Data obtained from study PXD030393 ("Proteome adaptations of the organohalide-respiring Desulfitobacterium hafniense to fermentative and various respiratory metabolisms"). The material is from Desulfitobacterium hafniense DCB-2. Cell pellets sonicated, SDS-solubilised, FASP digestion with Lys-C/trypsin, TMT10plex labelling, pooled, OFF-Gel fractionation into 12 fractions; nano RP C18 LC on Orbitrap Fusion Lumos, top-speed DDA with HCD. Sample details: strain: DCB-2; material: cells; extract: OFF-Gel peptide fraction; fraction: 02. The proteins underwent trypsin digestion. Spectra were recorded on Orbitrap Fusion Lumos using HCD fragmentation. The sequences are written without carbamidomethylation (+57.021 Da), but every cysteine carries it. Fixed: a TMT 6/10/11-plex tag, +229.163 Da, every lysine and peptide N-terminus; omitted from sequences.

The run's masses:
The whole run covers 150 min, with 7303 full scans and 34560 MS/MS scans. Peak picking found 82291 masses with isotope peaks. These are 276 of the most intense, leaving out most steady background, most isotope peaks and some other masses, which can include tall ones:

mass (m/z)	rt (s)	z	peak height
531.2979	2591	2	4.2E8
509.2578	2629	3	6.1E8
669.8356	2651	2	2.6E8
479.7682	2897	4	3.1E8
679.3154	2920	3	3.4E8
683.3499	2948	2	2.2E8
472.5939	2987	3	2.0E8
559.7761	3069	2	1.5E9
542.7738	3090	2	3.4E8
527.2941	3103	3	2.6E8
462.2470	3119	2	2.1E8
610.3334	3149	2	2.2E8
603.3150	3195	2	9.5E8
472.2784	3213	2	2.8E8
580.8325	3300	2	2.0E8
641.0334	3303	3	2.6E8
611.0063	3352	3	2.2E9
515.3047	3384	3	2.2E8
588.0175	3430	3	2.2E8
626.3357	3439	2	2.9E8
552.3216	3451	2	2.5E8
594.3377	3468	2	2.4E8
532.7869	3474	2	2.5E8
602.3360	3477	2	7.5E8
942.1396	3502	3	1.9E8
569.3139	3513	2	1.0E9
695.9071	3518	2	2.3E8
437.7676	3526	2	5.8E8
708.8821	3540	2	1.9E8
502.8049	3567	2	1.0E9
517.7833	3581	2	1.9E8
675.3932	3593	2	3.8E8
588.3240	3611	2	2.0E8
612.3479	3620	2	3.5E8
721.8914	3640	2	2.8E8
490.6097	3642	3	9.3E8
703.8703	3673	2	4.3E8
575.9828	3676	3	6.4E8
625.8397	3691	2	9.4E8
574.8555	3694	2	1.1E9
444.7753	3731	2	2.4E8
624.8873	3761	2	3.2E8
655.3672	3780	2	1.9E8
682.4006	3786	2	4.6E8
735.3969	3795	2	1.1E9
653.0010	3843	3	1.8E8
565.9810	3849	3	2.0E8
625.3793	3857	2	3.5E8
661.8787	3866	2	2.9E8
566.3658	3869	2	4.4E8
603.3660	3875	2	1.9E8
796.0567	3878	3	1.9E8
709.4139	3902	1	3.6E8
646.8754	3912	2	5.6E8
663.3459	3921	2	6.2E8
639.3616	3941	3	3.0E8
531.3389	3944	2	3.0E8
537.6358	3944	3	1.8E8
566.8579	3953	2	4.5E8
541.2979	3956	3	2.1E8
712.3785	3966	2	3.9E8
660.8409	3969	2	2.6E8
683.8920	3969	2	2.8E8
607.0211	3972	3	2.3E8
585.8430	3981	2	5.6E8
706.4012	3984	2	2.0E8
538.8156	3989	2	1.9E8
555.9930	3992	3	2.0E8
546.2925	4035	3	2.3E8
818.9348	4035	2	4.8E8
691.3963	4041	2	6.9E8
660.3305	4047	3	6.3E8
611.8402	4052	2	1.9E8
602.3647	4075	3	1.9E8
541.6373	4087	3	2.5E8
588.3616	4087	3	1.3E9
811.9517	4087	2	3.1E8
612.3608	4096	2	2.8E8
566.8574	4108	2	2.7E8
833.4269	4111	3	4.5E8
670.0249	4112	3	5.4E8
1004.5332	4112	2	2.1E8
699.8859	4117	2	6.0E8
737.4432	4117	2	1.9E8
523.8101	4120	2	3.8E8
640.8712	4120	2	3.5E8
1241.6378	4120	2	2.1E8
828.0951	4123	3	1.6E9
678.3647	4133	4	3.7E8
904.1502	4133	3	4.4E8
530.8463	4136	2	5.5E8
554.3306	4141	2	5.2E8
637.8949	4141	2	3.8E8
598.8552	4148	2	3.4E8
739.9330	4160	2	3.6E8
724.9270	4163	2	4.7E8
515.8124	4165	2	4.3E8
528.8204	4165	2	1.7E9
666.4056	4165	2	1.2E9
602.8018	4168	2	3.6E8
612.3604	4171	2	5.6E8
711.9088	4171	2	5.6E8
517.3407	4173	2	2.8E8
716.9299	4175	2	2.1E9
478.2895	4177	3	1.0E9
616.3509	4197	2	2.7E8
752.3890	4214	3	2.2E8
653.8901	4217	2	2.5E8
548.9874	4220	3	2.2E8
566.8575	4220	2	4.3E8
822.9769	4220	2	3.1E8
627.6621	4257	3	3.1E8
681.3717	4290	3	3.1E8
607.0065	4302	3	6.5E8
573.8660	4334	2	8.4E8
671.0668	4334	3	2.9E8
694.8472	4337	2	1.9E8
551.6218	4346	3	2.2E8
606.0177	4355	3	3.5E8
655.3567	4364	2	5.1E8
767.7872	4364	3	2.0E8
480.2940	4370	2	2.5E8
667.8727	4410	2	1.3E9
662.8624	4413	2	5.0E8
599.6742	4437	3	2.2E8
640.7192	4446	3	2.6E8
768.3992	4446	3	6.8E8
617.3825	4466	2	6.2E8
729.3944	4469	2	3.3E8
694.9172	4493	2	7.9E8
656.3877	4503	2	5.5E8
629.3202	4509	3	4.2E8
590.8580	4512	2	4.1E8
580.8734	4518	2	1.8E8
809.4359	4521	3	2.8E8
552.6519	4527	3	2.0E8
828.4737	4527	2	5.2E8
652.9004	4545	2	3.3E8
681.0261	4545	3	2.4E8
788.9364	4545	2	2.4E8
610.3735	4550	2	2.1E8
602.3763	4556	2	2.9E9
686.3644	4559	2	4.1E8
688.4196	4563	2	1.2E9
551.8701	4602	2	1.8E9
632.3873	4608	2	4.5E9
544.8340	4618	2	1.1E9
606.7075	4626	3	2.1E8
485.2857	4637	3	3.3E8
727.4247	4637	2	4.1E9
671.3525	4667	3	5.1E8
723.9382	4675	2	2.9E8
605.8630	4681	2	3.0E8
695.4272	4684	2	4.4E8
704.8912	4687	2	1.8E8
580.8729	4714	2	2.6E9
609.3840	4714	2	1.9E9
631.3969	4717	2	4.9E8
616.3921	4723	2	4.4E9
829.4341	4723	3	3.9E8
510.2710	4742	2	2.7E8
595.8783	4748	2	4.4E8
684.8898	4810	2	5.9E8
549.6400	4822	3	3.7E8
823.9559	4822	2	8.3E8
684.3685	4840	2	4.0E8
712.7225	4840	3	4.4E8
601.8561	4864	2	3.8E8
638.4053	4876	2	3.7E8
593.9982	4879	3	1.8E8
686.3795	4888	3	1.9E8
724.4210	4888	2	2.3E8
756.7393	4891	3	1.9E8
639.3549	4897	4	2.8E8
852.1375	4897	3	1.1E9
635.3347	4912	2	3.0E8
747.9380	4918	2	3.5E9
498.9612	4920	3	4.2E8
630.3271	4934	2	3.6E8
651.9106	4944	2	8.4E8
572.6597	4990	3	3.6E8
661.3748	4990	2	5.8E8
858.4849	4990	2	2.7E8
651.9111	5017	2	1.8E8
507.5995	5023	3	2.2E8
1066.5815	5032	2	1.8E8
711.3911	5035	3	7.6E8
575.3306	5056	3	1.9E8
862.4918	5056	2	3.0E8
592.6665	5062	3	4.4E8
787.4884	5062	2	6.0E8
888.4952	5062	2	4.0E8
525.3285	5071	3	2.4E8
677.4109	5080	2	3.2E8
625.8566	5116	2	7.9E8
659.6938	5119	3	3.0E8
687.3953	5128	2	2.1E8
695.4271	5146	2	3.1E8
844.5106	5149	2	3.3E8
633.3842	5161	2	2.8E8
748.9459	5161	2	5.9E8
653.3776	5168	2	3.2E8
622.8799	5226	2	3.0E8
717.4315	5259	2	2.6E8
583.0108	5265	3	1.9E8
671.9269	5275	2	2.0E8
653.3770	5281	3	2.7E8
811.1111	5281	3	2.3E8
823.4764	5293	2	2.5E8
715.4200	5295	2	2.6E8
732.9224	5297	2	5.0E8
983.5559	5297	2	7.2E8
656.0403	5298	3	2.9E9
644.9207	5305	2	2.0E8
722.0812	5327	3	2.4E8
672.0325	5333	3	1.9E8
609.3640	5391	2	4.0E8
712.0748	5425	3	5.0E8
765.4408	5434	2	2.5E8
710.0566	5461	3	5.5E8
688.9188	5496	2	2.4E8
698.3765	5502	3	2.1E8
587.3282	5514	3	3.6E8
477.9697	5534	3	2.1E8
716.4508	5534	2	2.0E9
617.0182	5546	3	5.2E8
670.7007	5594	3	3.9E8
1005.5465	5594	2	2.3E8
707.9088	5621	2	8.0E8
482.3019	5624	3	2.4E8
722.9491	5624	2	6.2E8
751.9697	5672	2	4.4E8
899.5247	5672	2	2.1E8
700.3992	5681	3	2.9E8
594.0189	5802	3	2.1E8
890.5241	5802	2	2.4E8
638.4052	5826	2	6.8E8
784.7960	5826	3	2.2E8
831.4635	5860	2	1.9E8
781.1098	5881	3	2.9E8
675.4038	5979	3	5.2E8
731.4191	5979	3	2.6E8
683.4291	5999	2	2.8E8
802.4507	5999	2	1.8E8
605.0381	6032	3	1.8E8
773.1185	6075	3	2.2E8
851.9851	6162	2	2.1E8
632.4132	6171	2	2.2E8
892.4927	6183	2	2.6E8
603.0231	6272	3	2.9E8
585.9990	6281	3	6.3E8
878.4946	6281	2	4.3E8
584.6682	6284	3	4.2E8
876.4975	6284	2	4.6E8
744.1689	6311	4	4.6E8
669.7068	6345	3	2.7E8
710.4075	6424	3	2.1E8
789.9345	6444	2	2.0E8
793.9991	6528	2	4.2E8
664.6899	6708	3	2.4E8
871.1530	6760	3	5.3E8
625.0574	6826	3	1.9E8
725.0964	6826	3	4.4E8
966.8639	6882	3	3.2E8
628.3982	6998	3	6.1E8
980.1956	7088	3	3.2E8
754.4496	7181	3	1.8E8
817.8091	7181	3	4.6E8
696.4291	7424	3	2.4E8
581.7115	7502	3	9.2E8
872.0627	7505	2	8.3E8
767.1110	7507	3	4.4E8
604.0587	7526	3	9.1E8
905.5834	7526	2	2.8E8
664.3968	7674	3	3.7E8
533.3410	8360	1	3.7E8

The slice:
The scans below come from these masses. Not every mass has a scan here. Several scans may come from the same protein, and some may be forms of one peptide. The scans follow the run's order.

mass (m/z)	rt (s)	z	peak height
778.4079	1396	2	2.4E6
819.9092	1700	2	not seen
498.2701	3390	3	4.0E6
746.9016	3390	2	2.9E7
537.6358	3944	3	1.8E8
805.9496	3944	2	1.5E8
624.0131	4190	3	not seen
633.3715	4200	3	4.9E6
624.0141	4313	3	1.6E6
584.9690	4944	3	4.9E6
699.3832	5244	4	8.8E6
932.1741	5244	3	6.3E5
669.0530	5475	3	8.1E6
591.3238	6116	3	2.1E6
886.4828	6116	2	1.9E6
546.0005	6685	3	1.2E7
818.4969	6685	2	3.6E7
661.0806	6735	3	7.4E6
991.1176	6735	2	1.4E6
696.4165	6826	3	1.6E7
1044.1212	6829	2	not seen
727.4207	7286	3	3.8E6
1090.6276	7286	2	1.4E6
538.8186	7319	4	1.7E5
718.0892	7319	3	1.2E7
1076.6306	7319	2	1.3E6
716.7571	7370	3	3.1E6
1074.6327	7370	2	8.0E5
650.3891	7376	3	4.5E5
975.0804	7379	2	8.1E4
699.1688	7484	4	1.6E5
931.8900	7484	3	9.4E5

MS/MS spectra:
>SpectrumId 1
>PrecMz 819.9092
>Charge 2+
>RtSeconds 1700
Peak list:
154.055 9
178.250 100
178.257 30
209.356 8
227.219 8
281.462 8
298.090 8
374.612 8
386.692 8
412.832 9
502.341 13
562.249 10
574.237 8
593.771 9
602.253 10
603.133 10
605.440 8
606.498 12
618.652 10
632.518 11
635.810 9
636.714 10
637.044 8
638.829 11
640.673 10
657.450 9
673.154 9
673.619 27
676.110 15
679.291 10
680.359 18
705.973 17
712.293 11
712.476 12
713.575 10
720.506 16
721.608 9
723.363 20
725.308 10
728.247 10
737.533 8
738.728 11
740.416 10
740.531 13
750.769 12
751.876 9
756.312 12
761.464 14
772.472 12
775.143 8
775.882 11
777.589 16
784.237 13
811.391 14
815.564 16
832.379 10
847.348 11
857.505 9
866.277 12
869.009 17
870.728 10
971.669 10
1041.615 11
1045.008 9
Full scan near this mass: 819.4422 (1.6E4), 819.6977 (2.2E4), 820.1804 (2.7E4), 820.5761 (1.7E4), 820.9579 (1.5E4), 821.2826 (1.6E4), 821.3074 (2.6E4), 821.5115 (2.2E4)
Top hit: no confident match

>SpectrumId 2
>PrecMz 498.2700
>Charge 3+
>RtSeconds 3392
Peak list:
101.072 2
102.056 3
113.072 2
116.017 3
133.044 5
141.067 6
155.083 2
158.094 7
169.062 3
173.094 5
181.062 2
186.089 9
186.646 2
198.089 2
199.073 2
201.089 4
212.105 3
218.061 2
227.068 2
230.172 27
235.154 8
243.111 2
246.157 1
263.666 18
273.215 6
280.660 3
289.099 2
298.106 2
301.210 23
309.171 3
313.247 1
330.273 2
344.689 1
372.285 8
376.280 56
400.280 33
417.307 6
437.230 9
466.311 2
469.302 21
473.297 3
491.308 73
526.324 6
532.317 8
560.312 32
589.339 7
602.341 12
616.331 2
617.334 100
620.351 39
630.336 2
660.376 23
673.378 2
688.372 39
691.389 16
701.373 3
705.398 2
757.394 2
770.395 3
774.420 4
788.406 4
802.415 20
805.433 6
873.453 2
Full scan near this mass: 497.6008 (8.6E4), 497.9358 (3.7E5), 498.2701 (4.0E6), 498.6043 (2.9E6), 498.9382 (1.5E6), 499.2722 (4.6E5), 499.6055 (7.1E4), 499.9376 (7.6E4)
Top hit: AVCGANAEDK (firm)
Protein: Proline--tRNA ligase (proS, B8FR28)
Explained peaks:
ion	m/z
b4	617.334
y2	491.308
y1	376.280
b5	688.372
y3	620.351
b2	400.280
b3	560.312
whole tag	230.172
b1	301.210
a5	660.376
b6	802.415
y4	691.389
y3-H2O	602.341
AN internal	186.089
a3	532.317
a2	372.285
a4	589.339
AN-CO internal	158.094
a1	273.215
y5	805.433
imm. C(cam)	133.044
AE-CO internal	173.094
a6	774.420
y5-NH3	788.406
AE internal	201.089
imm. E	102.056
y2-H2O	473.297
b7	873.453
GAN internal	243.111
CGA internal	289.099
CG internal	218.061
y4-H2O	673.378
y2(2+)	246.157

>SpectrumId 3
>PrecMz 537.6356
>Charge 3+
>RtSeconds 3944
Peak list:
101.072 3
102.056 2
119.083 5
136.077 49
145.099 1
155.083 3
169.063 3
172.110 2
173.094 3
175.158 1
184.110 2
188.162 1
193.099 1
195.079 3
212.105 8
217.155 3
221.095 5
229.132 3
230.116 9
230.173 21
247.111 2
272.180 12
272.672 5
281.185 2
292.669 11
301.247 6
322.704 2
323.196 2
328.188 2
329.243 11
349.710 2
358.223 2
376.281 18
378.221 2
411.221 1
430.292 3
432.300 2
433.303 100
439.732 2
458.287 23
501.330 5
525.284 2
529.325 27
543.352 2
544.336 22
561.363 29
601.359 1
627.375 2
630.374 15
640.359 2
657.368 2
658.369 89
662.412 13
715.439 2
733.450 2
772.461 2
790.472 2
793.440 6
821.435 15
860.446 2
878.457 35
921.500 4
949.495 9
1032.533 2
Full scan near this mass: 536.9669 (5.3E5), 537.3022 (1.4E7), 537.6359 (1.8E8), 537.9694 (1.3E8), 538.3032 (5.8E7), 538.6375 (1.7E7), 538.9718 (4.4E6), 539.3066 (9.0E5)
Top hit: VEAEYGATQGK (firm)
Protein: Rubrerythrin (Dhaf_4567, B8FWS0)
Explained peaks:
ion	m/z
y2	433.303
b4	658.369
imm. Y	136.077
b6	878.457
y3	561.363
b3	529.325
b2	458.287
y3-NH3	544.336
whole tag	230.173
y1	376.281
b5	821.435
a4	630.374
y4	662.412
b1	329.243
b7	949.495
TQ internal	230.116
TQ-H2O internal	212.105
a1	301.247
a5	793.440
YG internal	221.095
y3-NH3(2+)	272.672
a3	501.330
a7	921.500
AT internal	173.094
a2	430.292
y2(2+)	217.155
imm. Q	101.072
AT-H2O internal	155.083
y3-H2O	543.352
y6-H2O	772.461
b4-H2O	640.359
y5-H2O(2+)	358.223
y6	790.472
b8-H2O	1032.533
imm. E	102.056
b6-H2O	860.446
y5	733.450
y4-H2O(2+)	322.704
y4-NH3(2+)	323.196
y3(2+)	281.185
y5-H2O	715.439
YG-CO internal	193.099
AT-CO internal	145.099

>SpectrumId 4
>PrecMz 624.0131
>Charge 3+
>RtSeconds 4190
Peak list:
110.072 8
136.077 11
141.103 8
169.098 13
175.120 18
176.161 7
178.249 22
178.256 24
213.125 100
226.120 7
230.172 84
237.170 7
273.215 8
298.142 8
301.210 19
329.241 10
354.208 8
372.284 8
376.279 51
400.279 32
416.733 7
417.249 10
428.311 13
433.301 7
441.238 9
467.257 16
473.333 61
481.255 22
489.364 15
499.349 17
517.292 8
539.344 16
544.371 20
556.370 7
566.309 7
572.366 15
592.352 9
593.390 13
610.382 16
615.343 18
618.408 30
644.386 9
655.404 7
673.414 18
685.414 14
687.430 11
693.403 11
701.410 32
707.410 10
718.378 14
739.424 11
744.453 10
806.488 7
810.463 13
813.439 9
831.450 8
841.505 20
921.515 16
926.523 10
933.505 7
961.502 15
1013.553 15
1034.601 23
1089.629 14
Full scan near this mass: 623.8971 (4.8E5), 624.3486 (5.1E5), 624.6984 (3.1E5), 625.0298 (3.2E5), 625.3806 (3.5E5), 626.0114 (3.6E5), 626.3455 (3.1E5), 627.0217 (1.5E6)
Top hit: REGYPEVAEAYK (firm)
Protein: Rubrerythrin (Dhaf_4567, B8FWS0)
Explained peaks:
ion	m/z
whole tag	230.172
y1	376.279
b6(2+)	481.255
y2	539.344
y3	610.382
b6	961.502
b4-NH3	718.378
y5	810.463
imm. Y	136.077
y4	739.424
b5(2+)	416.733
a6	933.505
b8(2+)	566.309

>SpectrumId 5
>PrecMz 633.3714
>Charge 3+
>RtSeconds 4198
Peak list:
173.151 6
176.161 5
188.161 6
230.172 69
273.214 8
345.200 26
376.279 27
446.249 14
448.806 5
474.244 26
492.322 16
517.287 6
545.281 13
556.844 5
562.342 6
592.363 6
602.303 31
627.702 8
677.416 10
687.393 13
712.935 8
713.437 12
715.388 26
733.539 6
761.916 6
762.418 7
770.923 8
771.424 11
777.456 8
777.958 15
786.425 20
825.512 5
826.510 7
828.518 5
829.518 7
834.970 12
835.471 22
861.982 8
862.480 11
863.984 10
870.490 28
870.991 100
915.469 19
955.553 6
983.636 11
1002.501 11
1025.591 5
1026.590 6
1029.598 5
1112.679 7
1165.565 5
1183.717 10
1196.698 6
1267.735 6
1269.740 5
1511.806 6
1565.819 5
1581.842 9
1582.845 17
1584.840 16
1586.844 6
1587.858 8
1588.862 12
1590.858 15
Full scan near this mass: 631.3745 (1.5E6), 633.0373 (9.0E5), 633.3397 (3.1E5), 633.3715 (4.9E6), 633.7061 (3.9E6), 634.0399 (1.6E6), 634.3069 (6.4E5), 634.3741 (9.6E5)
Top hit: DEAGLAESYKK (firm)
Protein: Proline--tRNA ligase (proS, B8FR28)
Explained peaks:
ion	m/z
whole tag	230.172
b4	602.303
y1	376.279
b5	715.388
b1	345.200
b2	474.244
b6	786.425
b7	915.469
y4(2+)	492.322
y10(2+)+i	777.958
a2	446.249
b3	545.281
a5	687.393
y9(2+)+i	713.437
b8	1002.501
y4	983.636
y8(2+)	677.416
y6	1183.717
y10(2+)	777.456
y9(2+)	712.935
y5	1112.679
b10(2+)+i	762.418
y6(2+)	592.363
y2	733.539
a3	517.287
b10(2+)	761.916
y5(2+)	556.844
b9	1165.565
y3(2+)	448.806

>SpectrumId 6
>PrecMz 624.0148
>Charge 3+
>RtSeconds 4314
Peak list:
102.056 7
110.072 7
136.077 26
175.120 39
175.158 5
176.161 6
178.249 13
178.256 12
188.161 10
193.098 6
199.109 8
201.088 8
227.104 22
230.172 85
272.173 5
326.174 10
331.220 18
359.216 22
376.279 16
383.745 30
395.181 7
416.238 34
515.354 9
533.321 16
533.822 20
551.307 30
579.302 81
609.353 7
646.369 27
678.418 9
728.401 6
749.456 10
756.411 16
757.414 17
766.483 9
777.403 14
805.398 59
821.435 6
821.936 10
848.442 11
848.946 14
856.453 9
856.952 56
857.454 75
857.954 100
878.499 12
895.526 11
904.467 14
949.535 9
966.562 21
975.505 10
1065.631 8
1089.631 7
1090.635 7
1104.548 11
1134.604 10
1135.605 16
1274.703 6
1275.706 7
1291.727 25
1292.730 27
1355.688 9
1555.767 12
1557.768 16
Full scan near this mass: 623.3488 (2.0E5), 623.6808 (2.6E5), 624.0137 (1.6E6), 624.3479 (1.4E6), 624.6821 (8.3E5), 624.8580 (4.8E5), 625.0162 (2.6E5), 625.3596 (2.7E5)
Top hit: EGYPEVAEAYKR (firm)
Protein: Rubrerythrin (Dhaf_4567, B8FWS0)
Explained peaks:
ion	m/z
whole tag	230.172
b3	579.302
b5	805.398
y1	175.120
b2	416.238
y4(2+)	383.745
a3	551.307
y9(2+)	646.369
y9+i	1292.730
imm. Y	136.077
y9	1291.727
b1	359.216
PE internal	227.104
y6	966.562
y7(2+)+i	533.822
a1	331.220
y11(2+)	756.411
y7(2+)	533.321
a5	777.403
b6	904.467
y5-NH3	878.499
b8	1104.548
y5	895.526
PEV internal	326.174
y4-NH3	749.456
b7	975.505
y3-NH3	678.418
y6-NH3	949.535
y4	766.483
y2-NH3	515.354
AE internal	201.088
PE-CO internal	199.109
y7	1065.631
y9-NH3+i	1275.706
imm. E	102.056
y9-NH3	1274.703

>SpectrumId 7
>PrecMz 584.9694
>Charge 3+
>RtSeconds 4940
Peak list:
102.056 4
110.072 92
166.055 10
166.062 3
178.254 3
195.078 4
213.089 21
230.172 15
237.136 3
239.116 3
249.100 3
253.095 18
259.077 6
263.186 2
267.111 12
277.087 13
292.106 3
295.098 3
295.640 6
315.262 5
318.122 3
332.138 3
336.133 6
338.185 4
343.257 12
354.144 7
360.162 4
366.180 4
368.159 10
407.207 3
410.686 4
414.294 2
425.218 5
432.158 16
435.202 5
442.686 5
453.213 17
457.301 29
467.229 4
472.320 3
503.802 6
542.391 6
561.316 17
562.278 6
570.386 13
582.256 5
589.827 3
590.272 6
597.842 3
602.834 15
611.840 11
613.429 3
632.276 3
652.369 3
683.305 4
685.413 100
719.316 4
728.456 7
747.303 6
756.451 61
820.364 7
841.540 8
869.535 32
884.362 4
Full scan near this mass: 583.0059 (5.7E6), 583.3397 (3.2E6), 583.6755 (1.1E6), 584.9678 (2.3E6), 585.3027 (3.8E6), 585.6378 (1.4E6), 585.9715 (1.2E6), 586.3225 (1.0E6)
Top hit: LNLDAIHDTVHEM[Oxidation] (firm)
Protein: Rubrerythrin (Dhaf_4567, B8FWS0)
Explained peaks:
ion	m/z
b4	685.413
imm. H	110.072
b5	756.451
b6	869.535
b2	457.301
HD internal	253.095
b8(2+)	561.316
HDTV internal	453.213
y3	432.158
b9-H2O(2+)	602.834
whole tag	230.172
b3	570.386
y2-H2O	277.087
HE internal	267.111
b1	343.257
b9(2+)	611.840
y3-CH4SO	368.159
y1	166.055
a6	841.540
a5	728.456
HDT internal	354.144
y7-CH4SO	820.364
y6	747.303
a3	542.391
HDT-H2O internal	336.133
b7(2+)	503.802
y7(2+)	442.686
a1	315.262
y6-CH4SO	683.305
TVH internal	338.185
y7-CH4SO(2+)	410.686
IHD internal	366.180
imm. E	102.056
y7	884.362
y4-CH4SO	467.229
y2	295.098
HE-CO internal	239.116
b10-H2O(2+)	652.369
VH internal	237.136
HE-H2O internal	249.100
y5	632.276

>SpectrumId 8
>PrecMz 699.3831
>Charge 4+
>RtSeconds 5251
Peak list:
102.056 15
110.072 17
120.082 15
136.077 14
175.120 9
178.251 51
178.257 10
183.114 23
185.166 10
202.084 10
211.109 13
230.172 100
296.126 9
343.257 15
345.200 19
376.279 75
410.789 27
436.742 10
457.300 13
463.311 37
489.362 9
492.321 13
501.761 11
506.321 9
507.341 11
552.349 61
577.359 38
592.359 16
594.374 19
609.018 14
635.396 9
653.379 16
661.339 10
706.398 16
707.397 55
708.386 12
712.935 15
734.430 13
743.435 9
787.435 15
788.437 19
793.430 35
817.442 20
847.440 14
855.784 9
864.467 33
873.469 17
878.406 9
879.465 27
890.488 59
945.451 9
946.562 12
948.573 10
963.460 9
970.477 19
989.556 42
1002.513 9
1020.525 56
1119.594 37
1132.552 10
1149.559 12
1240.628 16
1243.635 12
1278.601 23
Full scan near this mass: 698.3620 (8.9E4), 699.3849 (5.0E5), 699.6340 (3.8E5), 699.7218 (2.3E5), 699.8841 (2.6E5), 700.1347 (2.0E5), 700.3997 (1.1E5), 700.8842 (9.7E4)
Compared with scan 5, the neutral mass is about 896.41 Da heavier. Recurring here: that scan's b1, y1, y4(2+), y6(2+) and y9(2+).
Top hit: DLYSFDRDEAGLAESYKK (good)
Protein: Proline--tRNA ligase (proS, B8FR28)
Explained peaks:
ion	m/z
whole tag	230.172
y1	376.279
y17(3+)	817.442
b1	345.200
b6	970.477
y6(2+)	592.359
y9(2+)	712.935
imm. E	102.056
imm. F	120.082
y12(3+)	609.018
imm. Y	136.077
y4(2+)	492.321
b4	708.386

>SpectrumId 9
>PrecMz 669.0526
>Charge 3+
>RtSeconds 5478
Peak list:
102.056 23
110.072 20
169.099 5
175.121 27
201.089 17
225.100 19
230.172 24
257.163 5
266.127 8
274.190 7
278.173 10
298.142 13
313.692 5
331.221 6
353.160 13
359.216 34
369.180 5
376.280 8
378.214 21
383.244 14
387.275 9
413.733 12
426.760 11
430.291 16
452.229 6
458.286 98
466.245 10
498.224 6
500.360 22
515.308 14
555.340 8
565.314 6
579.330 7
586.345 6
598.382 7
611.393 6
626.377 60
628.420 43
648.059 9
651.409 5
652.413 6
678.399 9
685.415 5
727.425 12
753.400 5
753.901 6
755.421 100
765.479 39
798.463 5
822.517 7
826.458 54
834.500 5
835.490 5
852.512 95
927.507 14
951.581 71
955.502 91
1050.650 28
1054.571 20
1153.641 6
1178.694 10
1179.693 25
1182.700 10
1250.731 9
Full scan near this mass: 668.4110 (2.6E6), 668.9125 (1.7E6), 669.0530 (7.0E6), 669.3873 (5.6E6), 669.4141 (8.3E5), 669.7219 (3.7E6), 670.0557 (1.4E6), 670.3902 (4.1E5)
Top hit: EVPAEAEVVSHQLLVR (firm)
Protein: Proline--tRNA ligase (proS, B8FR28)
Explained peaks:
ion	m/z
b5	755.421
b2	458.286
y7	852.512
b7	955.502
y8	951.581
b4	626.377
b6	826.458
y5	628.420
y6	765.479
b1	359.216
y9	1050.650
y1	175.121
y10	1179.693
whole tag	230.172
imm. E	102.056
y4	500.360
imm. H	110.072
b8	1054.571
SH internal	225.100
AE internal	201.089
a2	430.291
y6(2+)	383.244
a7	927.507
PAE internal	298.142
SHQ internal	353.160
a5	727.425
y7(2+)	426.760
SHQL internal	466.245
y3	387.275
y11	1250.731
HQ internal	266.127
b3	555.340
a4	598.382
y2	274.190
a1	331.221
b9	1153.641
PAEAE internal	498.224
y5-NH3	611.393
VSHQ internal	452.229
b12(2+)+i	753.901
a6	798.463
y7-H2O	834.500
y7-NH3	835.490
PA internal	169.099
y2-NH3	257.163
b12(2+)	753.400
PAEA internal	369.180

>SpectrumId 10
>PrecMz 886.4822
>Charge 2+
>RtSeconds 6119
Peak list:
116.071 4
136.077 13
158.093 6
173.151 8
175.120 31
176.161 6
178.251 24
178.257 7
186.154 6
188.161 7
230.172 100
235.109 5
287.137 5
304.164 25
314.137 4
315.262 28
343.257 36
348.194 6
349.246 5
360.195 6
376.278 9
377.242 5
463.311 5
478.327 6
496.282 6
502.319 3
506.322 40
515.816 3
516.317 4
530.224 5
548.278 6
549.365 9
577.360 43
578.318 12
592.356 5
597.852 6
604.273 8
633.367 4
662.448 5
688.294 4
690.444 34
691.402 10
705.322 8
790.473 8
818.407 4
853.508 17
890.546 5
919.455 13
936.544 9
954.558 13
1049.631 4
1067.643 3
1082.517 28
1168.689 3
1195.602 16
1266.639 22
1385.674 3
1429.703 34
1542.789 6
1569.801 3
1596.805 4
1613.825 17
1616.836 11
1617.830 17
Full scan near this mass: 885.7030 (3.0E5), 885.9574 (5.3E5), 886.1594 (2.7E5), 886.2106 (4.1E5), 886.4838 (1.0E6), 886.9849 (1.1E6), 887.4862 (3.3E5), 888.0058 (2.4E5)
Top hit: LYAIYTLTGNEER (firm)
Protein: Phage protein (Dhaf_2698, B8FWB2)
Explained peaks:
ion	m/z
whole tag	230.172
b3	577.360
b2	506.322
b1	343.257
b4	690.444
y12	1429.703
y1	175.120
y9	1082.517
a1	315.262
y2	304.164
y11	1266.639
b5	853.508
y10	1195.602
b6	954.558
y8	919.455
imm. Y	136.077
a3	549.365
b6-H2O	936.544
y5	604.273
y6	705.322
y1-NH3	158.093
YAI internal	348.194
a2	478.327
y4-NH3	530.224
YA internal	235.109
y2-NH3	287.137
a4	662.448
y6-NH3	688.294
y7	818.407
b7-H2O	1049.631
b8	1168.689
b7	1067.643

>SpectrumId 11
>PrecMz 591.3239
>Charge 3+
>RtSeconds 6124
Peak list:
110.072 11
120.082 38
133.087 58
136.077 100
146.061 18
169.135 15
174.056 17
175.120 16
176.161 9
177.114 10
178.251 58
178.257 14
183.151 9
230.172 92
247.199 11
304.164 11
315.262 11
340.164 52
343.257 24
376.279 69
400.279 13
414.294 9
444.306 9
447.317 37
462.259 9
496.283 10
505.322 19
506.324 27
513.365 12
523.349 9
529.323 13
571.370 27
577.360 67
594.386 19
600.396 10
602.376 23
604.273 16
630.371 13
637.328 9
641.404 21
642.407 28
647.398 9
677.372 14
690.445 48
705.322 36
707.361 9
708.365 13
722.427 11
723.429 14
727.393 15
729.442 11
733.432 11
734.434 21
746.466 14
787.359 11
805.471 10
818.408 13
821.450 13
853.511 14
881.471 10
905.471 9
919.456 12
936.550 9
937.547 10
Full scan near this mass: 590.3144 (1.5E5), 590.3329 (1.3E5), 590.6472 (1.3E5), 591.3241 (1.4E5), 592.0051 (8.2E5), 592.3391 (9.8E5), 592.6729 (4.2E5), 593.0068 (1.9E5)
Same neutral mass as scan 10, at another charge and at about the same time. The peaks in common include scan 10's b4, b5, y1, y2, y5, y6, y7 and y8.
Top hit: LYAIYTLTGNEER (firm)
Protein: Phage protein (Dhaf_2698, B8FWB2)
Explained peaks:
ion	m/z
imm. Y	136.077
whole tag	230.172
b3	577.360
b4	690.445
y6	705.322
b2	506.324
b1	343.257
y1	175.120
y5	604.273
b5	853.511
y7	818.408
y8	919.456
a1	315.262
y2	304.164
b6-H2O+i	937.547
b6-H2O	936.550

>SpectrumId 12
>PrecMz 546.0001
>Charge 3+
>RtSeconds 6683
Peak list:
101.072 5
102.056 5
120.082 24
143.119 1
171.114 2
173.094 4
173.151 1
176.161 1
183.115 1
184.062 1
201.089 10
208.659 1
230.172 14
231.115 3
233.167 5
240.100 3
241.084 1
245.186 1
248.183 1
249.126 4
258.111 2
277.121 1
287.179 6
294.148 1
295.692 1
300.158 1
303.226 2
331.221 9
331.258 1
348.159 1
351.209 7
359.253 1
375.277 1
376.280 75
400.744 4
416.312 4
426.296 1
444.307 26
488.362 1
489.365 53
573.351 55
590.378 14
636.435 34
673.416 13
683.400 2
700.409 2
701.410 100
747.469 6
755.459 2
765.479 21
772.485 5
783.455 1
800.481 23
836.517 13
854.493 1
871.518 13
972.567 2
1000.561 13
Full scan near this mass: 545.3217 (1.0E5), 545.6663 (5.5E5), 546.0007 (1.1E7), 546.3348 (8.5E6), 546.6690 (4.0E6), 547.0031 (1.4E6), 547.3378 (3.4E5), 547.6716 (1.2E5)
Top hit: TIEQVAEFLK (firm)
Protein: Proline--tRNA ligase (proS, B8FR28)
Explained peaks:
ion	m/z
b4	701.410
y1	376.280
b3	573.351
y2	489.365
y3	636.435
b2	444.307
imm. F	120.082
b5	800.481
y4	765.479
whole tag	230.172
y5	836.517
b7	1000.561
a4	673.416
b6	871.518
AE internal	201.089
b1	331.221
y4-H2O	747.469
imm. Q	101.072
a5	772.485
imm. E	102.056
AE-CO internal	173.094
EF-CO internal	249.126
a2	416.312
EQ-H2O internal	240.100
EQ internal	258.111
b4-H2O	683.400
VA internal	171.114
a7	972.567
a1	303.226
b5-NH3	783.455
b2-H2O	426.296
AEF internal	348.159
y1-NH3	359.253
EF internal	277.121
y2(2+)	245.186
VAE internal	300.158
VA-CO internal	143.119
b6-NH3	854.493

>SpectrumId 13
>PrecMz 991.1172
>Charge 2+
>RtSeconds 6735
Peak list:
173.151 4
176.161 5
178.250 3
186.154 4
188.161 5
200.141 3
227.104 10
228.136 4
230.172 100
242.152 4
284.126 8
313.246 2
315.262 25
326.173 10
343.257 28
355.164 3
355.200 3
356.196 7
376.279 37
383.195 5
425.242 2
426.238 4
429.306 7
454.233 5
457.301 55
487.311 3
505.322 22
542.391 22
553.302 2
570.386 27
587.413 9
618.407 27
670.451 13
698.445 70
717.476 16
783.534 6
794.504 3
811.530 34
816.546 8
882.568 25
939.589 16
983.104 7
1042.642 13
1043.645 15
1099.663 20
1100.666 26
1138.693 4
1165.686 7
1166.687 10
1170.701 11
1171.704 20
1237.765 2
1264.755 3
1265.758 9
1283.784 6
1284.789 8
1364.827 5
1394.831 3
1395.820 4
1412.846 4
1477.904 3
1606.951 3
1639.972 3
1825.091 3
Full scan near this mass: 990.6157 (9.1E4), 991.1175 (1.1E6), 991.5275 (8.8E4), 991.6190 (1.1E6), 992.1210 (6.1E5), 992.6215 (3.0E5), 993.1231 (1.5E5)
Top hit: INLQLAGPEVVLEK (firm)
Protein: Proline--tRNA ligase (proS, B8FR28)
Explained peaks:
ion	m/z
whole tag	230.172
b4	698.445
b2	457.301
y1	376.279
b5	811.530
b1	343.257
b3	570.386
y3	618.407
y8+i	1100.666
a1	315.262
b6	882.568
y2	505.322
a3	542.391
y8	1099.663
b7	939.589
y4	717.476
y7+i	1043.645
a4	670.451
y7	1042.642
y9	1170.701
PE internal	227.104
PEV internal	326.173
GPE internal	284.126
y10+i	1284.789
y5	816.546
a2	429.306
NLQ internal	356.196
b9	1165.686
a5	783.534
y10	1283.784
GPEV internal	383.195
LQ internal	242.152
NL internal	228.136
b10	1264.755
NL-CO internal	200.141
b5-NH3	794.504
AGPE internal	355.164
y2-H2O	487.311
y11-NH3	1394.831
PEVV internal	425.242

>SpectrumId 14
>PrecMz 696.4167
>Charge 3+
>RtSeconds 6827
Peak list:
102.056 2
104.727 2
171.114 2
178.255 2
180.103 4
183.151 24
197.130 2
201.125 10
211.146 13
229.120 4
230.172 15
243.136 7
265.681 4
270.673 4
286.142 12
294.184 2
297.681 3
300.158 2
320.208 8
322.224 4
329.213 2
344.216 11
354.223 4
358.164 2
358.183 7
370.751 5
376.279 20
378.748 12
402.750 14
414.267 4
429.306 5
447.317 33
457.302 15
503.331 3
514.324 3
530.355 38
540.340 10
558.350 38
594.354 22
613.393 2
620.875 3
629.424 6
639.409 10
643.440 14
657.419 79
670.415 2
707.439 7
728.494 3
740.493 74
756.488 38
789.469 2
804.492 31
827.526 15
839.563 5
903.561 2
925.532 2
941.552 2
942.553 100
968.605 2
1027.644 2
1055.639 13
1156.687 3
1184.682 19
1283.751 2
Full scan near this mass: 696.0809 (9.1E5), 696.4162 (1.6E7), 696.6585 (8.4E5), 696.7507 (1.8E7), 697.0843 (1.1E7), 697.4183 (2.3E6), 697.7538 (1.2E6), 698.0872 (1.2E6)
Top hit: NLTVVADLEVPLM[Oxidation]AK (firm)
Protein: Proline--tRNA ligase (proS, B8FR28)
Explained peaks:
ion	m/z
b7	942.553
b4	657.419
y5-CH4SO	740.493
a3	530.355
b5	756.488
b3	558.350
y2	447.317
y5	804.492
PL-CO internal	183.151
y3	594.354
y1	376.279
b9	1184.682
b2	457.302
b6	827.526
whole tag	230.172
y4-CH4SO	643.440
y5(2+)	402.750
PL internal	211.146
b8	1055.639
VAD internal	286.142
b1	344.216
TV internal	201.125
b4-H2O	639.409
b3-H2O	540.340
y4	707.439
PLM[Oxidation] internal	358.183
LE internal	243.136
a4	629.424
y5-CH4SO(2+)	370.751
a2	429.306
y6-CH4SO	839.563
y3-CH4SO(2+)	265.681
y4(2+)	354.223
DL internal	229.120
y4-CH4SO(2+)	322.224
y3(2+)	297.681
a9	1156.687
a5	728.494
y6	903.561
VA internal	171.114
VP internal	197.130
imm. E	102.056
b7-NH3	925.532
b10	1283.751
DLE internal	358.164
y7-CH4SO	968.605
a8	1027.644
ADL internal	300.158

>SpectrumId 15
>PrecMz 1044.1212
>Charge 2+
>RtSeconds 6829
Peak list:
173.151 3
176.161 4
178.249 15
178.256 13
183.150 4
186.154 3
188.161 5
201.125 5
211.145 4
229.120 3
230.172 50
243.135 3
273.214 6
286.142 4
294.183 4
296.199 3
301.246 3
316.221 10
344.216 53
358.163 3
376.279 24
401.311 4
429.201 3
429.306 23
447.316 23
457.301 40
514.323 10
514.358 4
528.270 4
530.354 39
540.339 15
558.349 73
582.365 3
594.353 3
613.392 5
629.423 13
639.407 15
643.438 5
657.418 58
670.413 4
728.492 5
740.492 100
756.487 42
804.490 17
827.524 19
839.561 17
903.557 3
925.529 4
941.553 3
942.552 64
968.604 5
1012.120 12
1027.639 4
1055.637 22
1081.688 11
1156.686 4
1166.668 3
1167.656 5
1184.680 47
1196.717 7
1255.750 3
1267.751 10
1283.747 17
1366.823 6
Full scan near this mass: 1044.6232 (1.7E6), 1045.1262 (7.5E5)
Same neutral mass as scan 14, in a different charge state and at about the same time. Shared peaks include that scan's b8, b9, b10, y1, y2, y3, y5 and y6.
Top hit: NLTVVADLEVPLM[Oxidation]AK (firm)
Protein: Proline--tRNA ligase (proS, B8FR28)
Explained peaks:
ion	m/z
y5-CH4SO	740.492
b3	558.349
b7	942.552
b4	657.418
b1	344.216
whole tag	230.172
b9	1184.680
b5	756.487
b2	457.301
a3	530.354
y1	376.279
y2	447.316
a2	429.306
b8	1055.637
b6	827.524
y5	804.490
b10	1283.747
y6-CH4SO	839.561
b3-H2O	540.339
b4-H2O	639.407
a4	629.423
precursor-CH4SO(2+)	1012.120
y8-CH4SO	1081.688
a1	316.221
y10-CH4SO	1267.751
y9-CH4SO	1196.717
y11-CH4SO	1366.823
b9-NH3	1167.656
a5	728.492
y7-CH4SO	968.604
TV internal	201.125
y4-CH4SO	643.438
VAD internal	286.142
PL internal	211.145
b7-NH3	925.529
a9	1156.686
PL-CO internal	183.150
a8	1027.639
b9-H2O	1166.668
DLE internal	358.163
y3	594.353
ADLE internal	429.201
LE internal	243.135
a10	1255.750
y6	903.557
DL internal	229.120

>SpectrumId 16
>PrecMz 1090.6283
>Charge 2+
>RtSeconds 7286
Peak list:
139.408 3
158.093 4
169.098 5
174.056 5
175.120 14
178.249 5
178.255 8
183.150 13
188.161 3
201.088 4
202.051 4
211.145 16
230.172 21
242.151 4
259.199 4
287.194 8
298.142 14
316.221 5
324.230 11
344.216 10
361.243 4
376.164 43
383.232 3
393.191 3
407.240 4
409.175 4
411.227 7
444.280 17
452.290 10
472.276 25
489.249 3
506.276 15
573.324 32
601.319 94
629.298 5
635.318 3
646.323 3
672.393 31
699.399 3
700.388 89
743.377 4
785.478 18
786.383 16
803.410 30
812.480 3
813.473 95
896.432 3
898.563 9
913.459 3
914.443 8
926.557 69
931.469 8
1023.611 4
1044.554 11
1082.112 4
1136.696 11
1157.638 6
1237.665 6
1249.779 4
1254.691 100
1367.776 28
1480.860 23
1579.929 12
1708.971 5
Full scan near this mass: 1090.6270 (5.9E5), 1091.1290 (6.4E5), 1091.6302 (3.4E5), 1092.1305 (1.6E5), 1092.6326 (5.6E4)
Top hit: GGQEVLLPIIQPAELW[Dioxidation]R (good)
Protein: Proline--tRNA ligase (proS, B8FR28)
Explained peaks:
ion	m/z
y10	1254.691
b6	813.473
b4	601.319
b5	700.388
b7	926.557
y2-NH3	376.164
a4	573.324
a5	672.393
y6	803.410
y11	1367.776
b3	472.276
y12	1480.860
whole tag	230.172
a6	785.478
a3	444.280
y6-NH3	786.383
LP internal	211.145
y3	506.276
PAE internal	298.142
y1	175.120
LP-CO internal	183.150
y13	1579.929
LLP internal	324.230
b9	1136.696
y8	1044.554
PIIQ internal	452.290
b2	344.216
a7	898.563
y7	931.469
b1	287.194
y7-NH3	914.443
PAEL internal	411.227
y10-NH3	1237.665
y9	1157.638
y14	1708.971
a2	316.221
PA internal	169.098
PAELW[Dioxidation] internal	629.298
y1-NH3	158.093
AE internal	201.088
IQ internal	242.151
a1	259.199
precursor-NH3(2+)	1082.112
b8	1023.611
b10	1249.779
y3-NH3	489.249
y2	393.191
y4	635.318
y7-H2O	913.459

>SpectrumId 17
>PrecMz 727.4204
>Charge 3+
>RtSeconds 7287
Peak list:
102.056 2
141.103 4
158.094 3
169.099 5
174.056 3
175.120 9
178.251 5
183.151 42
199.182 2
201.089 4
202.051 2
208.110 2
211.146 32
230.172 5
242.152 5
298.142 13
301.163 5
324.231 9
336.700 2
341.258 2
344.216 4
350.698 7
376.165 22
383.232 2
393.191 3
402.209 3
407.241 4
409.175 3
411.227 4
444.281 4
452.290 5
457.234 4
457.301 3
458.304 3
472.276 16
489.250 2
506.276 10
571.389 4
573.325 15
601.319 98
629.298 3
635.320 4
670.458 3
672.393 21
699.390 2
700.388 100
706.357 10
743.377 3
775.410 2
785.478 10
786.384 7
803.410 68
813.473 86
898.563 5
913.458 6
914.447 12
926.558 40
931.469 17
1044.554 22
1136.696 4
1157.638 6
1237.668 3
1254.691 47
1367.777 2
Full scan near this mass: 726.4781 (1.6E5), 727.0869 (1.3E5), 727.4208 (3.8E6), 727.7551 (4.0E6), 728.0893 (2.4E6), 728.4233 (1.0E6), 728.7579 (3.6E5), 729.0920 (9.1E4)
The same neutral mass as scan 16, in a different charge state and at about the same time. The peaks in common include scan 16's y3, y4, y6, y7, y8, y9, y10 and y11.
Top hit: GGQEVLLPIIQPAELW[Dioxidation]R (good)
Protein: Proline--tRNA ligase (proS, B8FR28)
Explained peaks:
ion	m/z
b5	700.388
b4	601.319
b6	813.473
y6	803.410
y10	1254.691
LP-CO internal	183.151
b7	926.558
LP internal	211.146
y8	1044.554
y2-NH3	376.165
a5	672.393
y7	931.469
b3	472.276
a4	573.325
PAE internal	298.142
y7-NH3	914.447
a6	785.478
y3	506.276
y5	706.357
y1	175.120
LLP internal	324.231
y6-NH3	786.384
y9	1157.638
y7-H2O	913.458
PA internal	169.099
a7	898.563
whole tag	230.172
PIIQ internal	452.290
IQ internal	242.152
PAEL internal	411.227
AE internal	201.089
a3	444.281
y4	635.320
PA-CO internal	141.103
b9	1136.696
y7-H2O(2+)	457.234
b2	344.216
y6(2+)	402.209
y10-NH3	1237.668
y1-NH3	158.094
PAELW[Dioxidation] internal	629.298
y2	393.191
y3-NH3	489.250
y11	1367.777
imm. E	102.056

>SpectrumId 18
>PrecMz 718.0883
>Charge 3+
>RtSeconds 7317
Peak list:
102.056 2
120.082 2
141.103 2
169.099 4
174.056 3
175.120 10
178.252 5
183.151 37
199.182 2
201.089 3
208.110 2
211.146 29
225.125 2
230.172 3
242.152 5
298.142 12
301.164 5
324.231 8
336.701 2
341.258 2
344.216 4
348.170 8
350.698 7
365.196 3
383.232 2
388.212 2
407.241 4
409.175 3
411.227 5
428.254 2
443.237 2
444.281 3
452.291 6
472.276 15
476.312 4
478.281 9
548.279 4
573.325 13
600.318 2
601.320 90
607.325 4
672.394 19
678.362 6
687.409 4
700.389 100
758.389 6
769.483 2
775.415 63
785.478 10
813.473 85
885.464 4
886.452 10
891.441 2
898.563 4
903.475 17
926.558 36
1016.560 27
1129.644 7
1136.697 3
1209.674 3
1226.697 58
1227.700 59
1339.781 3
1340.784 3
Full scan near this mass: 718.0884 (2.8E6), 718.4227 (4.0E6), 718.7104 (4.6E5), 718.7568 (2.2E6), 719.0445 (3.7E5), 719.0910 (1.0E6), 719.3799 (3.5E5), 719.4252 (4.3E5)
Against scan 17, the neutral mass is about 28.00 Da lighter. The peaks in common include scan 17's b2, b3, b4, b5, b6, b7, b9 and y1. Shifted by that mass: that scan's y2 to 365.196, y3 to 478.281, y4 to 607.325, y5 to 678.362, y6 to 775.415.
Top hit: GGQEVLLPIIQPAELW[Trp->Kynurenin]R (good)
Protein: Proline--tRNA ligase (proS, B8FR28)
Explained peaks:
ion	m/z
b5	700.389
b4	601.320
b6	813.473
y6	775.415
y10+i	1227.700
y10	1226.697
LP-CO internal	183.151
b7	926.558
LP internal	211.146
y8	1016.560
a5	672.394
y7	903.475
b3	472.276
a4	573.325
PAE internal	298.142
y1	175.120
a6	785.478
y7-NH3	886.452
y3	478.281
y2-NH3	348.170
LLP internal	324.231
y9	1129.644
y6-NH3	758.389
y5	678.362
PIIQ internal	452.291
PAEL internal	411.227
IQ internal	242.152
a7	898.563
PA internal	169.099
y7-H2O	885.464
b2	344.216
y4	607.325
b9	1136.697
whole tag	230.172
y2	365.196
y11+i	1340.784
y10-NH3	1209.674
a3	444.281
y11	1339.781
AE internal	201.089
y7-H2O(2+)	443.237
PA-CO internal	141.103
y6(2+)	388.212
imm. E	102.056

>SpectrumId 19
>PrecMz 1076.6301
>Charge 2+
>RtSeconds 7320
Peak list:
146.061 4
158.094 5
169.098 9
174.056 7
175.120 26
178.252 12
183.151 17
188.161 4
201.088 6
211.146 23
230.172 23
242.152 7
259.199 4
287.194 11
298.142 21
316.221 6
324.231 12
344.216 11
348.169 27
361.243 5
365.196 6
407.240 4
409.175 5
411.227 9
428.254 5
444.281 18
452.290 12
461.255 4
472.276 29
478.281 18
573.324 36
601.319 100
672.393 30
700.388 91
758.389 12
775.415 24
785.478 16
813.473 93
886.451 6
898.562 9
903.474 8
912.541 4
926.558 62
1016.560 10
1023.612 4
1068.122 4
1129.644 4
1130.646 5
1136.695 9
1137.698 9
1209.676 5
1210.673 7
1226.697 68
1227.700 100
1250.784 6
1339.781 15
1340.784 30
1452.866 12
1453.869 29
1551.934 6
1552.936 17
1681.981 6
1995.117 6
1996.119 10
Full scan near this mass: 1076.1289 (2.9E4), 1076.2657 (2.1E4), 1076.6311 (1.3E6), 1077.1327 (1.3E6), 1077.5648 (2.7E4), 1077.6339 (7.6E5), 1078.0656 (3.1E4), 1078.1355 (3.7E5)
Same neutral mass as scan 18, in a different charge state and at about the same time. Shared peaks include that scan's y2, y3, y6, y7, y8, y9, y10 and y11.
Top hit: GGQEVLLPIIQPAELW[Trp->Kynurenin]R (good)
Protein: Proline--tRNA ligase (proS, B8FR28)
Explained peaks:
ion	m/z
y10+i	1227.700
b4	601.319
b6	813.473
b5	700.388
y10	1226.697
b7	926.558
a4	573.324
a5	672.393
b3	472.276
y2-NH3	348.169
y1	175.120
y6	775.415
whole tag	230.172
LP internal	211.146
PAE internal	298.142
a3	444.281
y3	478.281
LP-CO internal	183.151
a6	785.478
y11	1339.781
y12	1452.866
LLP internal	324.231
PIIQ internal	452.290
y6-NH3	758.389
b1	287.194
b2	344.216
y8	1016.560
b9+i	1137.698
PAEL internal	411.227
PA internal	169.098
b9	1136.695
a7	898.562
y7	903.474
IQ internal	242.152
y10-NH3+i	1210.673
y2	365.196
y7-NH3	886.451
y13	1551.934
AE internal	201.088
a2	316.221
y1-NH3	158.094
y10-NH3	1209.676
y9+i	1130.646
y9	1129.644
a1	259.199
y3-NH3	461.255
precursor-NH3(2+)	1068.122
b8	1023.612

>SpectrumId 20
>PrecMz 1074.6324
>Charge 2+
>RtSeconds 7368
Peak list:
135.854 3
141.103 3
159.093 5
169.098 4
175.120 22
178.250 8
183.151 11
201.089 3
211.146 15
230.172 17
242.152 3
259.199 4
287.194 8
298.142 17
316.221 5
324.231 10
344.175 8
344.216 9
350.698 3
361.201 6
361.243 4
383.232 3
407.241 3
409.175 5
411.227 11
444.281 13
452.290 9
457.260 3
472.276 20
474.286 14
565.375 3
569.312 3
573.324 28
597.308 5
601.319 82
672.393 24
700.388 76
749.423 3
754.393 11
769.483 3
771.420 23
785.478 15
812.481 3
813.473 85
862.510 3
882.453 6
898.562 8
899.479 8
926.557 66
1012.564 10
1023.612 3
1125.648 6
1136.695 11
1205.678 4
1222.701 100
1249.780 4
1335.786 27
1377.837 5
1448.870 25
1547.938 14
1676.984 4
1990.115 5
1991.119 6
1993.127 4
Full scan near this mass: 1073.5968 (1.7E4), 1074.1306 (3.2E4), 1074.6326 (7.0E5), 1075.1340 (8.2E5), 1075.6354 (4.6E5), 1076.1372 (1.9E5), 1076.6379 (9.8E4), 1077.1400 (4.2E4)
Relative to scan 18, this peptide measures about 3.99 Da lighter. Recurring here: scan 18's b2, b3, b4, b5, b6, b7, b9 and y1. Shifted by that mass: scan 18's y2 to 361.201, y3 to 474.286, y6 to 771.420, y7 to 899.479, y8 to 1012.564.
Top hit: GGQEVLLPIIQPAELWR (firm)
Protein: Proline--tRNA ligase (proS, B8FR28)
Explained peaks:
ion	m/z
y10	1222.701
b6	813.473
b4	601.319
b5	700.388
b7	926.557
a4	573.324
y11	1335.786
y12	1448.870
a5	672.393
y6	771.420
y1	175.120
b3	472.276
whole tag	230.172
PAE internal	298.142
LP internal	211.146
a6	785.478
y3	474.286
y13	1547.938
a3	444.281
PAEL internal	411.227
LP-CO internal	183.151
b9	1136.695
y6-NH3	754.393
y8	1012.564
LLP internal	324.231
PIIQ internal	452.290
b2	344.216
y2-NH3	344.175
b1	287.194
a7	898.562
y7	899.479
y9	1125.648
y7-NH3	882.453
y2	361.201
imm. W	159.093
a2	316.221
PAELW internal	597.308
b11	1377.837
y10-NH3	1205.678
y14	1676.984
PA internal	169.098
a1	259.199
b10	1249.780
PA-CO internal	141.103
IQ internal	242.152
AE internal	201.089
b8	1023.612
y3-NH3	457.260

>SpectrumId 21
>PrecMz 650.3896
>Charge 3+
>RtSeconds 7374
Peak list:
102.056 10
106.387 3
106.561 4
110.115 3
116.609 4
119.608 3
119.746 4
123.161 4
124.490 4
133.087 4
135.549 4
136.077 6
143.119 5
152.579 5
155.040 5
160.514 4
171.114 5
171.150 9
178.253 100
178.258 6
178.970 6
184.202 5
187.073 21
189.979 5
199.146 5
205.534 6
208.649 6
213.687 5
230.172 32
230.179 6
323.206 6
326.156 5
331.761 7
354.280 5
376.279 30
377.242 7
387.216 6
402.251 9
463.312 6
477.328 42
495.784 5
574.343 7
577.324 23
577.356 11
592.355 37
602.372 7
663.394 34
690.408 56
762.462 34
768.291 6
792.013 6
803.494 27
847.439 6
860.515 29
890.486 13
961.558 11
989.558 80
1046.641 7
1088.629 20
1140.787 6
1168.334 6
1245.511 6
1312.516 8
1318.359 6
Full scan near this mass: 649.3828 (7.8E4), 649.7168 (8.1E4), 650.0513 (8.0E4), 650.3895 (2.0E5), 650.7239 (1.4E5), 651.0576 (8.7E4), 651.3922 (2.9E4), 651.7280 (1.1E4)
Top hit: FAELLGEVVVADTK (firm)
Protein: Rubrerythrin (Dhaf_4567, B8FWS0)
Explained peaks:
ion	m/z
b7	989.558
b4	690.408
y2	477.328
y3	592.355
y5	762.462
y4	663.394
whole tag	230.172
y1	376.279
b6	860.515
b5	803.494
b3	577.324
GE internal	187.073
b8	1088.629
a7	961.558
imm. E	102.056
VV-CO internal	171.150
b1	377.242
y3-H2O	574.343
LG-CO internal	143.119
VV internal	199.146
LG internal	171.114

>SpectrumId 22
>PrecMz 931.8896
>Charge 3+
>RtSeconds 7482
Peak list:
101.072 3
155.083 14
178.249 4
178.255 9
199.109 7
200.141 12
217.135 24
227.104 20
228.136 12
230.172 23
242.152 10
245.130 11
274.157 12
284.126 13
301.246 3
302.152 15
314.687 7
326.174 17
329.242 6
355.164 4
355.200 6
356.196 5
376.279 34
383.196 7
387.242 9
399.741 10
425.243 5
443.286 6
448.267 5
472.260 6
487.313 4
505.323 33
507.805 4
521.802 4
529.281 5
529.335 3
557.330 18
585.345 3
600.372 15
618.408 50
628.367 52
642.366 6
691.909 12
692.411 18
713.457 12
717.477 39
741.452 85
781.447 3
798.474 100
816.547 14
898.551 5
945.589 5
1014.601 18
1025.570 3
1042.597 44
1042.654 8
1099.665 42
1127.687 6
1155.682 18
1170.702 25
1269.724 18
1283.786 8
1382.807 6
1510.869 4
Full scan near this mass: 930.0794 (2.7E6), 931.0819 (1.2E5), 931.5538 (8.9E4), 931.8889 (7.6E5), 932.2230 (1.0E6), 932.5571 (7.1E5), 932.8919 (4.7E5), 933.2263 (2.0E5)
Relative to scan 13, the neutral mass is about 812.43 Da heavier. Recurring here: scan 13's y1, y2, y3, y4, y5, y8, y9 and y10. Shifted by that mass: scan 13's b1 to 1155.682 (b9 here), b2 to 1269.724 (b10 here), b3 to 1382.807 (b11 here), b4 to 1510.869 (b12 here).
Top hit: VNNALGPFINLQLAGPEVVLEK (firm)
Protein: Proline--tRNA ligase (proS, B8FR28)
Explained peaks:
ion	m/z
b6	798.474
b5	741.452
b4	628.367
y3	618.408
b8	1042.597
y8	1099.665
y4	717.477
y1	376.279
y2	505.323
y9	1170.702
PF-CO internal	217.135
whole tag	230.172
PE internal	227.104
b3	557.330
b10	1269.724
b9	1155.682
a8	1014.601
PEV internal	326.174
a4	600.372
GPF internal	302.152
y5	816.547
GP internal	155.083
GPE internal	284.126
IN internal	228.136
a5	713.457
IN-CO internal	200.141
PF internal	245.130
LQ internal	242.152
y10	1283.786
GPEV internal	383.196
PE-CO internal	199.109
PFIN internal	472.260
b1	329.242
b2	443.286
a9	1127.687
b11	1382.807
y6	945.589
NLQ internal	356.196
PEVV internal	425.243
AGPE internal	355.164
y2-H2O	487.313
b12	1510.869
a3	529.335
PFINL internal	585.345
a1	301.246
imm. Q	101.072
b6-NH3	781.447
b8-NH3	1025.570

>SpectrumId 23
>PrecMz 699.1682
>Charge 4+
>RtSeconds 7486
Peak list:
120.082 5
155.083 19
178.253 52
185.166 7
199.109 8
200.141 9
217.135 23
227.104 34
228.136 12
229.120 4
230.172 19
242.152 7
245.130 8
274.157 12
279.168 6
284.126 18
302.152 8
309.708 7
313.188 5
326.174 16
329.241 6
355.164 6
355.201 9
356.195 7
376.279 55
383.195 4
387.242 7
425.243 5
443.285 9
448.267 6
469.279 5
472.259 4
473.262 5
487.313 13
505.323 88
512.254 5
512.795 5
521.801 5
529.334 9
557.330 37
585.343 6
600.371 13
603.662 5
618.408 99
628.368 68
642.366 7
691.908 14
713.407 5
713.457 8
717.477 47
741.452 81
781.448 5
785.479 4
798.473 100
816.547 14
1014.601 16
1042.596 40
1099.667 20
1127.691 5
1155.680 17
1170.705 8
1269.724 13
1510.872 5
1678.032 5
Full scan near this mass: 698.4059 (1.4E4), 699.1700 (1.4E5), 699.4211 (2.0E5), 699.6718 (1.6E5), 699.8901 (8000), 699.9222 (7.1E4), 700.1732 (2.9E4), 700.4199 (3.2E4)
The same neutral mass as scan 22, in a different charge state and at about the same time. The peaks in common include that scan's b12, y1, y2, y3, y4, y5, y8 and y9.
Top hit: VNNALGPFINLQLAGPEVVLEK (firm)
Protein: Proline--tRNA ligase (proS, B8FR28)
Explained peaks:
ion	m/z
b6	798.473
y3	618.408
y2	505.323
b5	741.452
b4	628.368
y1	376.279
y4	717.477
b8	1042.596
b3	557.330
PE internal	227.104
PF-CO internal	217.135
y8	1099.667
GP internal	155.083
whole tag	230.172
GPE internal	284.126
b9	1155.680
a8	1014.601
PEV internal	326.174
y5	816.547
a4	600.371
b10	1269.724
y2-H2O	487.313
IN internal	228.136
a3	529.334
b2	443.285
IN-CO internal	200.141
GPF internal	302.152
PF internal	245.130
y9	1170.705
PE-CO internal	199.109
a5	713.457
NLQ internal	356.195
LQ internal	242.152
y3(2+)	309.708
b1	329.241
PFINL internal	585.343
AGPE internal	355.164
PFINLQ internal	713.407
b12	1510.872
b6-NH3	781.448
a9	1127.691
INLQ internal	469.279
imm. F	120.082
PEVV internal	425.243
QLA internal	313.188
PFIN internal	472.259
GPEV internal	383.195
EV internal	229.120

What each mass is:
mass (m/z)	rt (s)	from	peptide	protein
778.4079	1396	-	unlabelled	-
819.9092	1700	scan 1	unlabelled	-
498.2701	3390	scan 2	AVCGANAEDK	proS
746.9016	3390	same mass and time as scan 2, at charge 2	AVCGANAEDK	proS
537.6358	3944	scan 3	VEAEYGATQGK	Rubrerythrin (B8FWS0)
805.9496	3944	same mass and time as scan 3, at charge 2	VEAEYGATQGK	Rubrerythrin (B8FWS0)
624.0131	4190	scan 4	REGYPEVAEAYK	Rubrerythrin (B8FWS0)
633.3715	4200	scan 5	DEAGLAESYKK	proS
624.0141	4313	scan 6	EGYPEVAEAYKR	Rubrerythrin (B8FWS0)
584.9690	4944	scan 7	LNLDAIHDTVHEM[Oxidation]	Rubrerythrin (B8FWS0)
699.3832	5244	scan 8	DLYSFDRDEAGLAESYKK	proS
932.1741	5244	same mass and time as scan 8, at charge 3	DLYSFDRDEAGLAESYKK	proS
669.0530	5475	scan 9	EVPAEAEVVSHQLLVR	proS
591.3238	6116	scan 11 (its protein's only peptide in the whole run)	LYAIYTLTGNEER	Phage protein (B8FWB2) (rests on one peptide)
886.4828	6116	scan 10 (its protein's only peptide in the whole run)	LYAIYTLTGNEER	Phage protein (B8FWB2) (rests on one peptide)
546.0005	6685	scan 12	TIEQVAEFLK	proS
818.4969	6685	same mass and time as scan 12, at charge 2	TIEQVAEFLK	proS
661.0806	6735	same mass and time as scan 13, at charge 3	INLQLAGPEVVLEK	proS
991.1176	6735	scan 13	INLQLAGPEVVLEK	proS
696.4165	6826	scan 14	NLTVVADLEVPLM[Oxidation]AK	proS
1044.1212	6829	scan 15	NLTVVADLEVPLM[Oxidation]AK	proS
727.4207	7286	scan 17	GGQEVLLPIIQPAELW[Dioxidation]R	proS
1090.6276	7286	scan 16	GGQEVLLPIIQPAELW[Dioxidation]R	proS
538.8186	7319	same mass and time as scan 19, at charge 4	GGQEVLLPIIQPAELW[Trp->Kynurenin]R	proS
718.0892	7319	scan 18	GGQEVLLPIIQPAELW[Trp->Kynurenin]R	proS
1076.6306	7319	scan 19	GGQEVLLPIIQPAELW[Trp->Kynurenin]R	proS
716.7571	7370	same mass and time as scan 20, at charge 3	GGQEVLLPIIQPAELWR	proS
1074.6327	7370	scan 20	GGQEVLLPIIQPAELWR	proS
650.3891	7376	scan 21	FAELLGEVVVADTK	Rubrerythrin (B8FWS0)
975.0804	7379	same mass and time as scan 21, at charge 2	FAELLGEVVVADTK	Rubrerythrin (B8FWS0)
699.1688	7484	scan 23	VNNALGPFINLQLAGPEVVLEK	proS
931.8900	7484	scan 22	VNNALGPFINLQLAGPEVVLEK	proS

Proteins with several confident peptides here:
- Scans 2, 5, 8, 9, 12, 13, 14, 15, 16, 17, 18, 19, 20, 22 and 23: 9 peptides of Proline--tRNA ligase (proS, B8FR28). These scans cover residues 13-28, 65-81, 159-176, 263-272, 306-327 and 343-367 of its 575 residues.
- Scans 3, 4, 6, 7 and 21: 5 peptides of Rubrerythrin (Dhaf_4567, B8FWS0). These scans cover residues 85-97, 109-122, 129-139 and 149-161 of its 181 residues.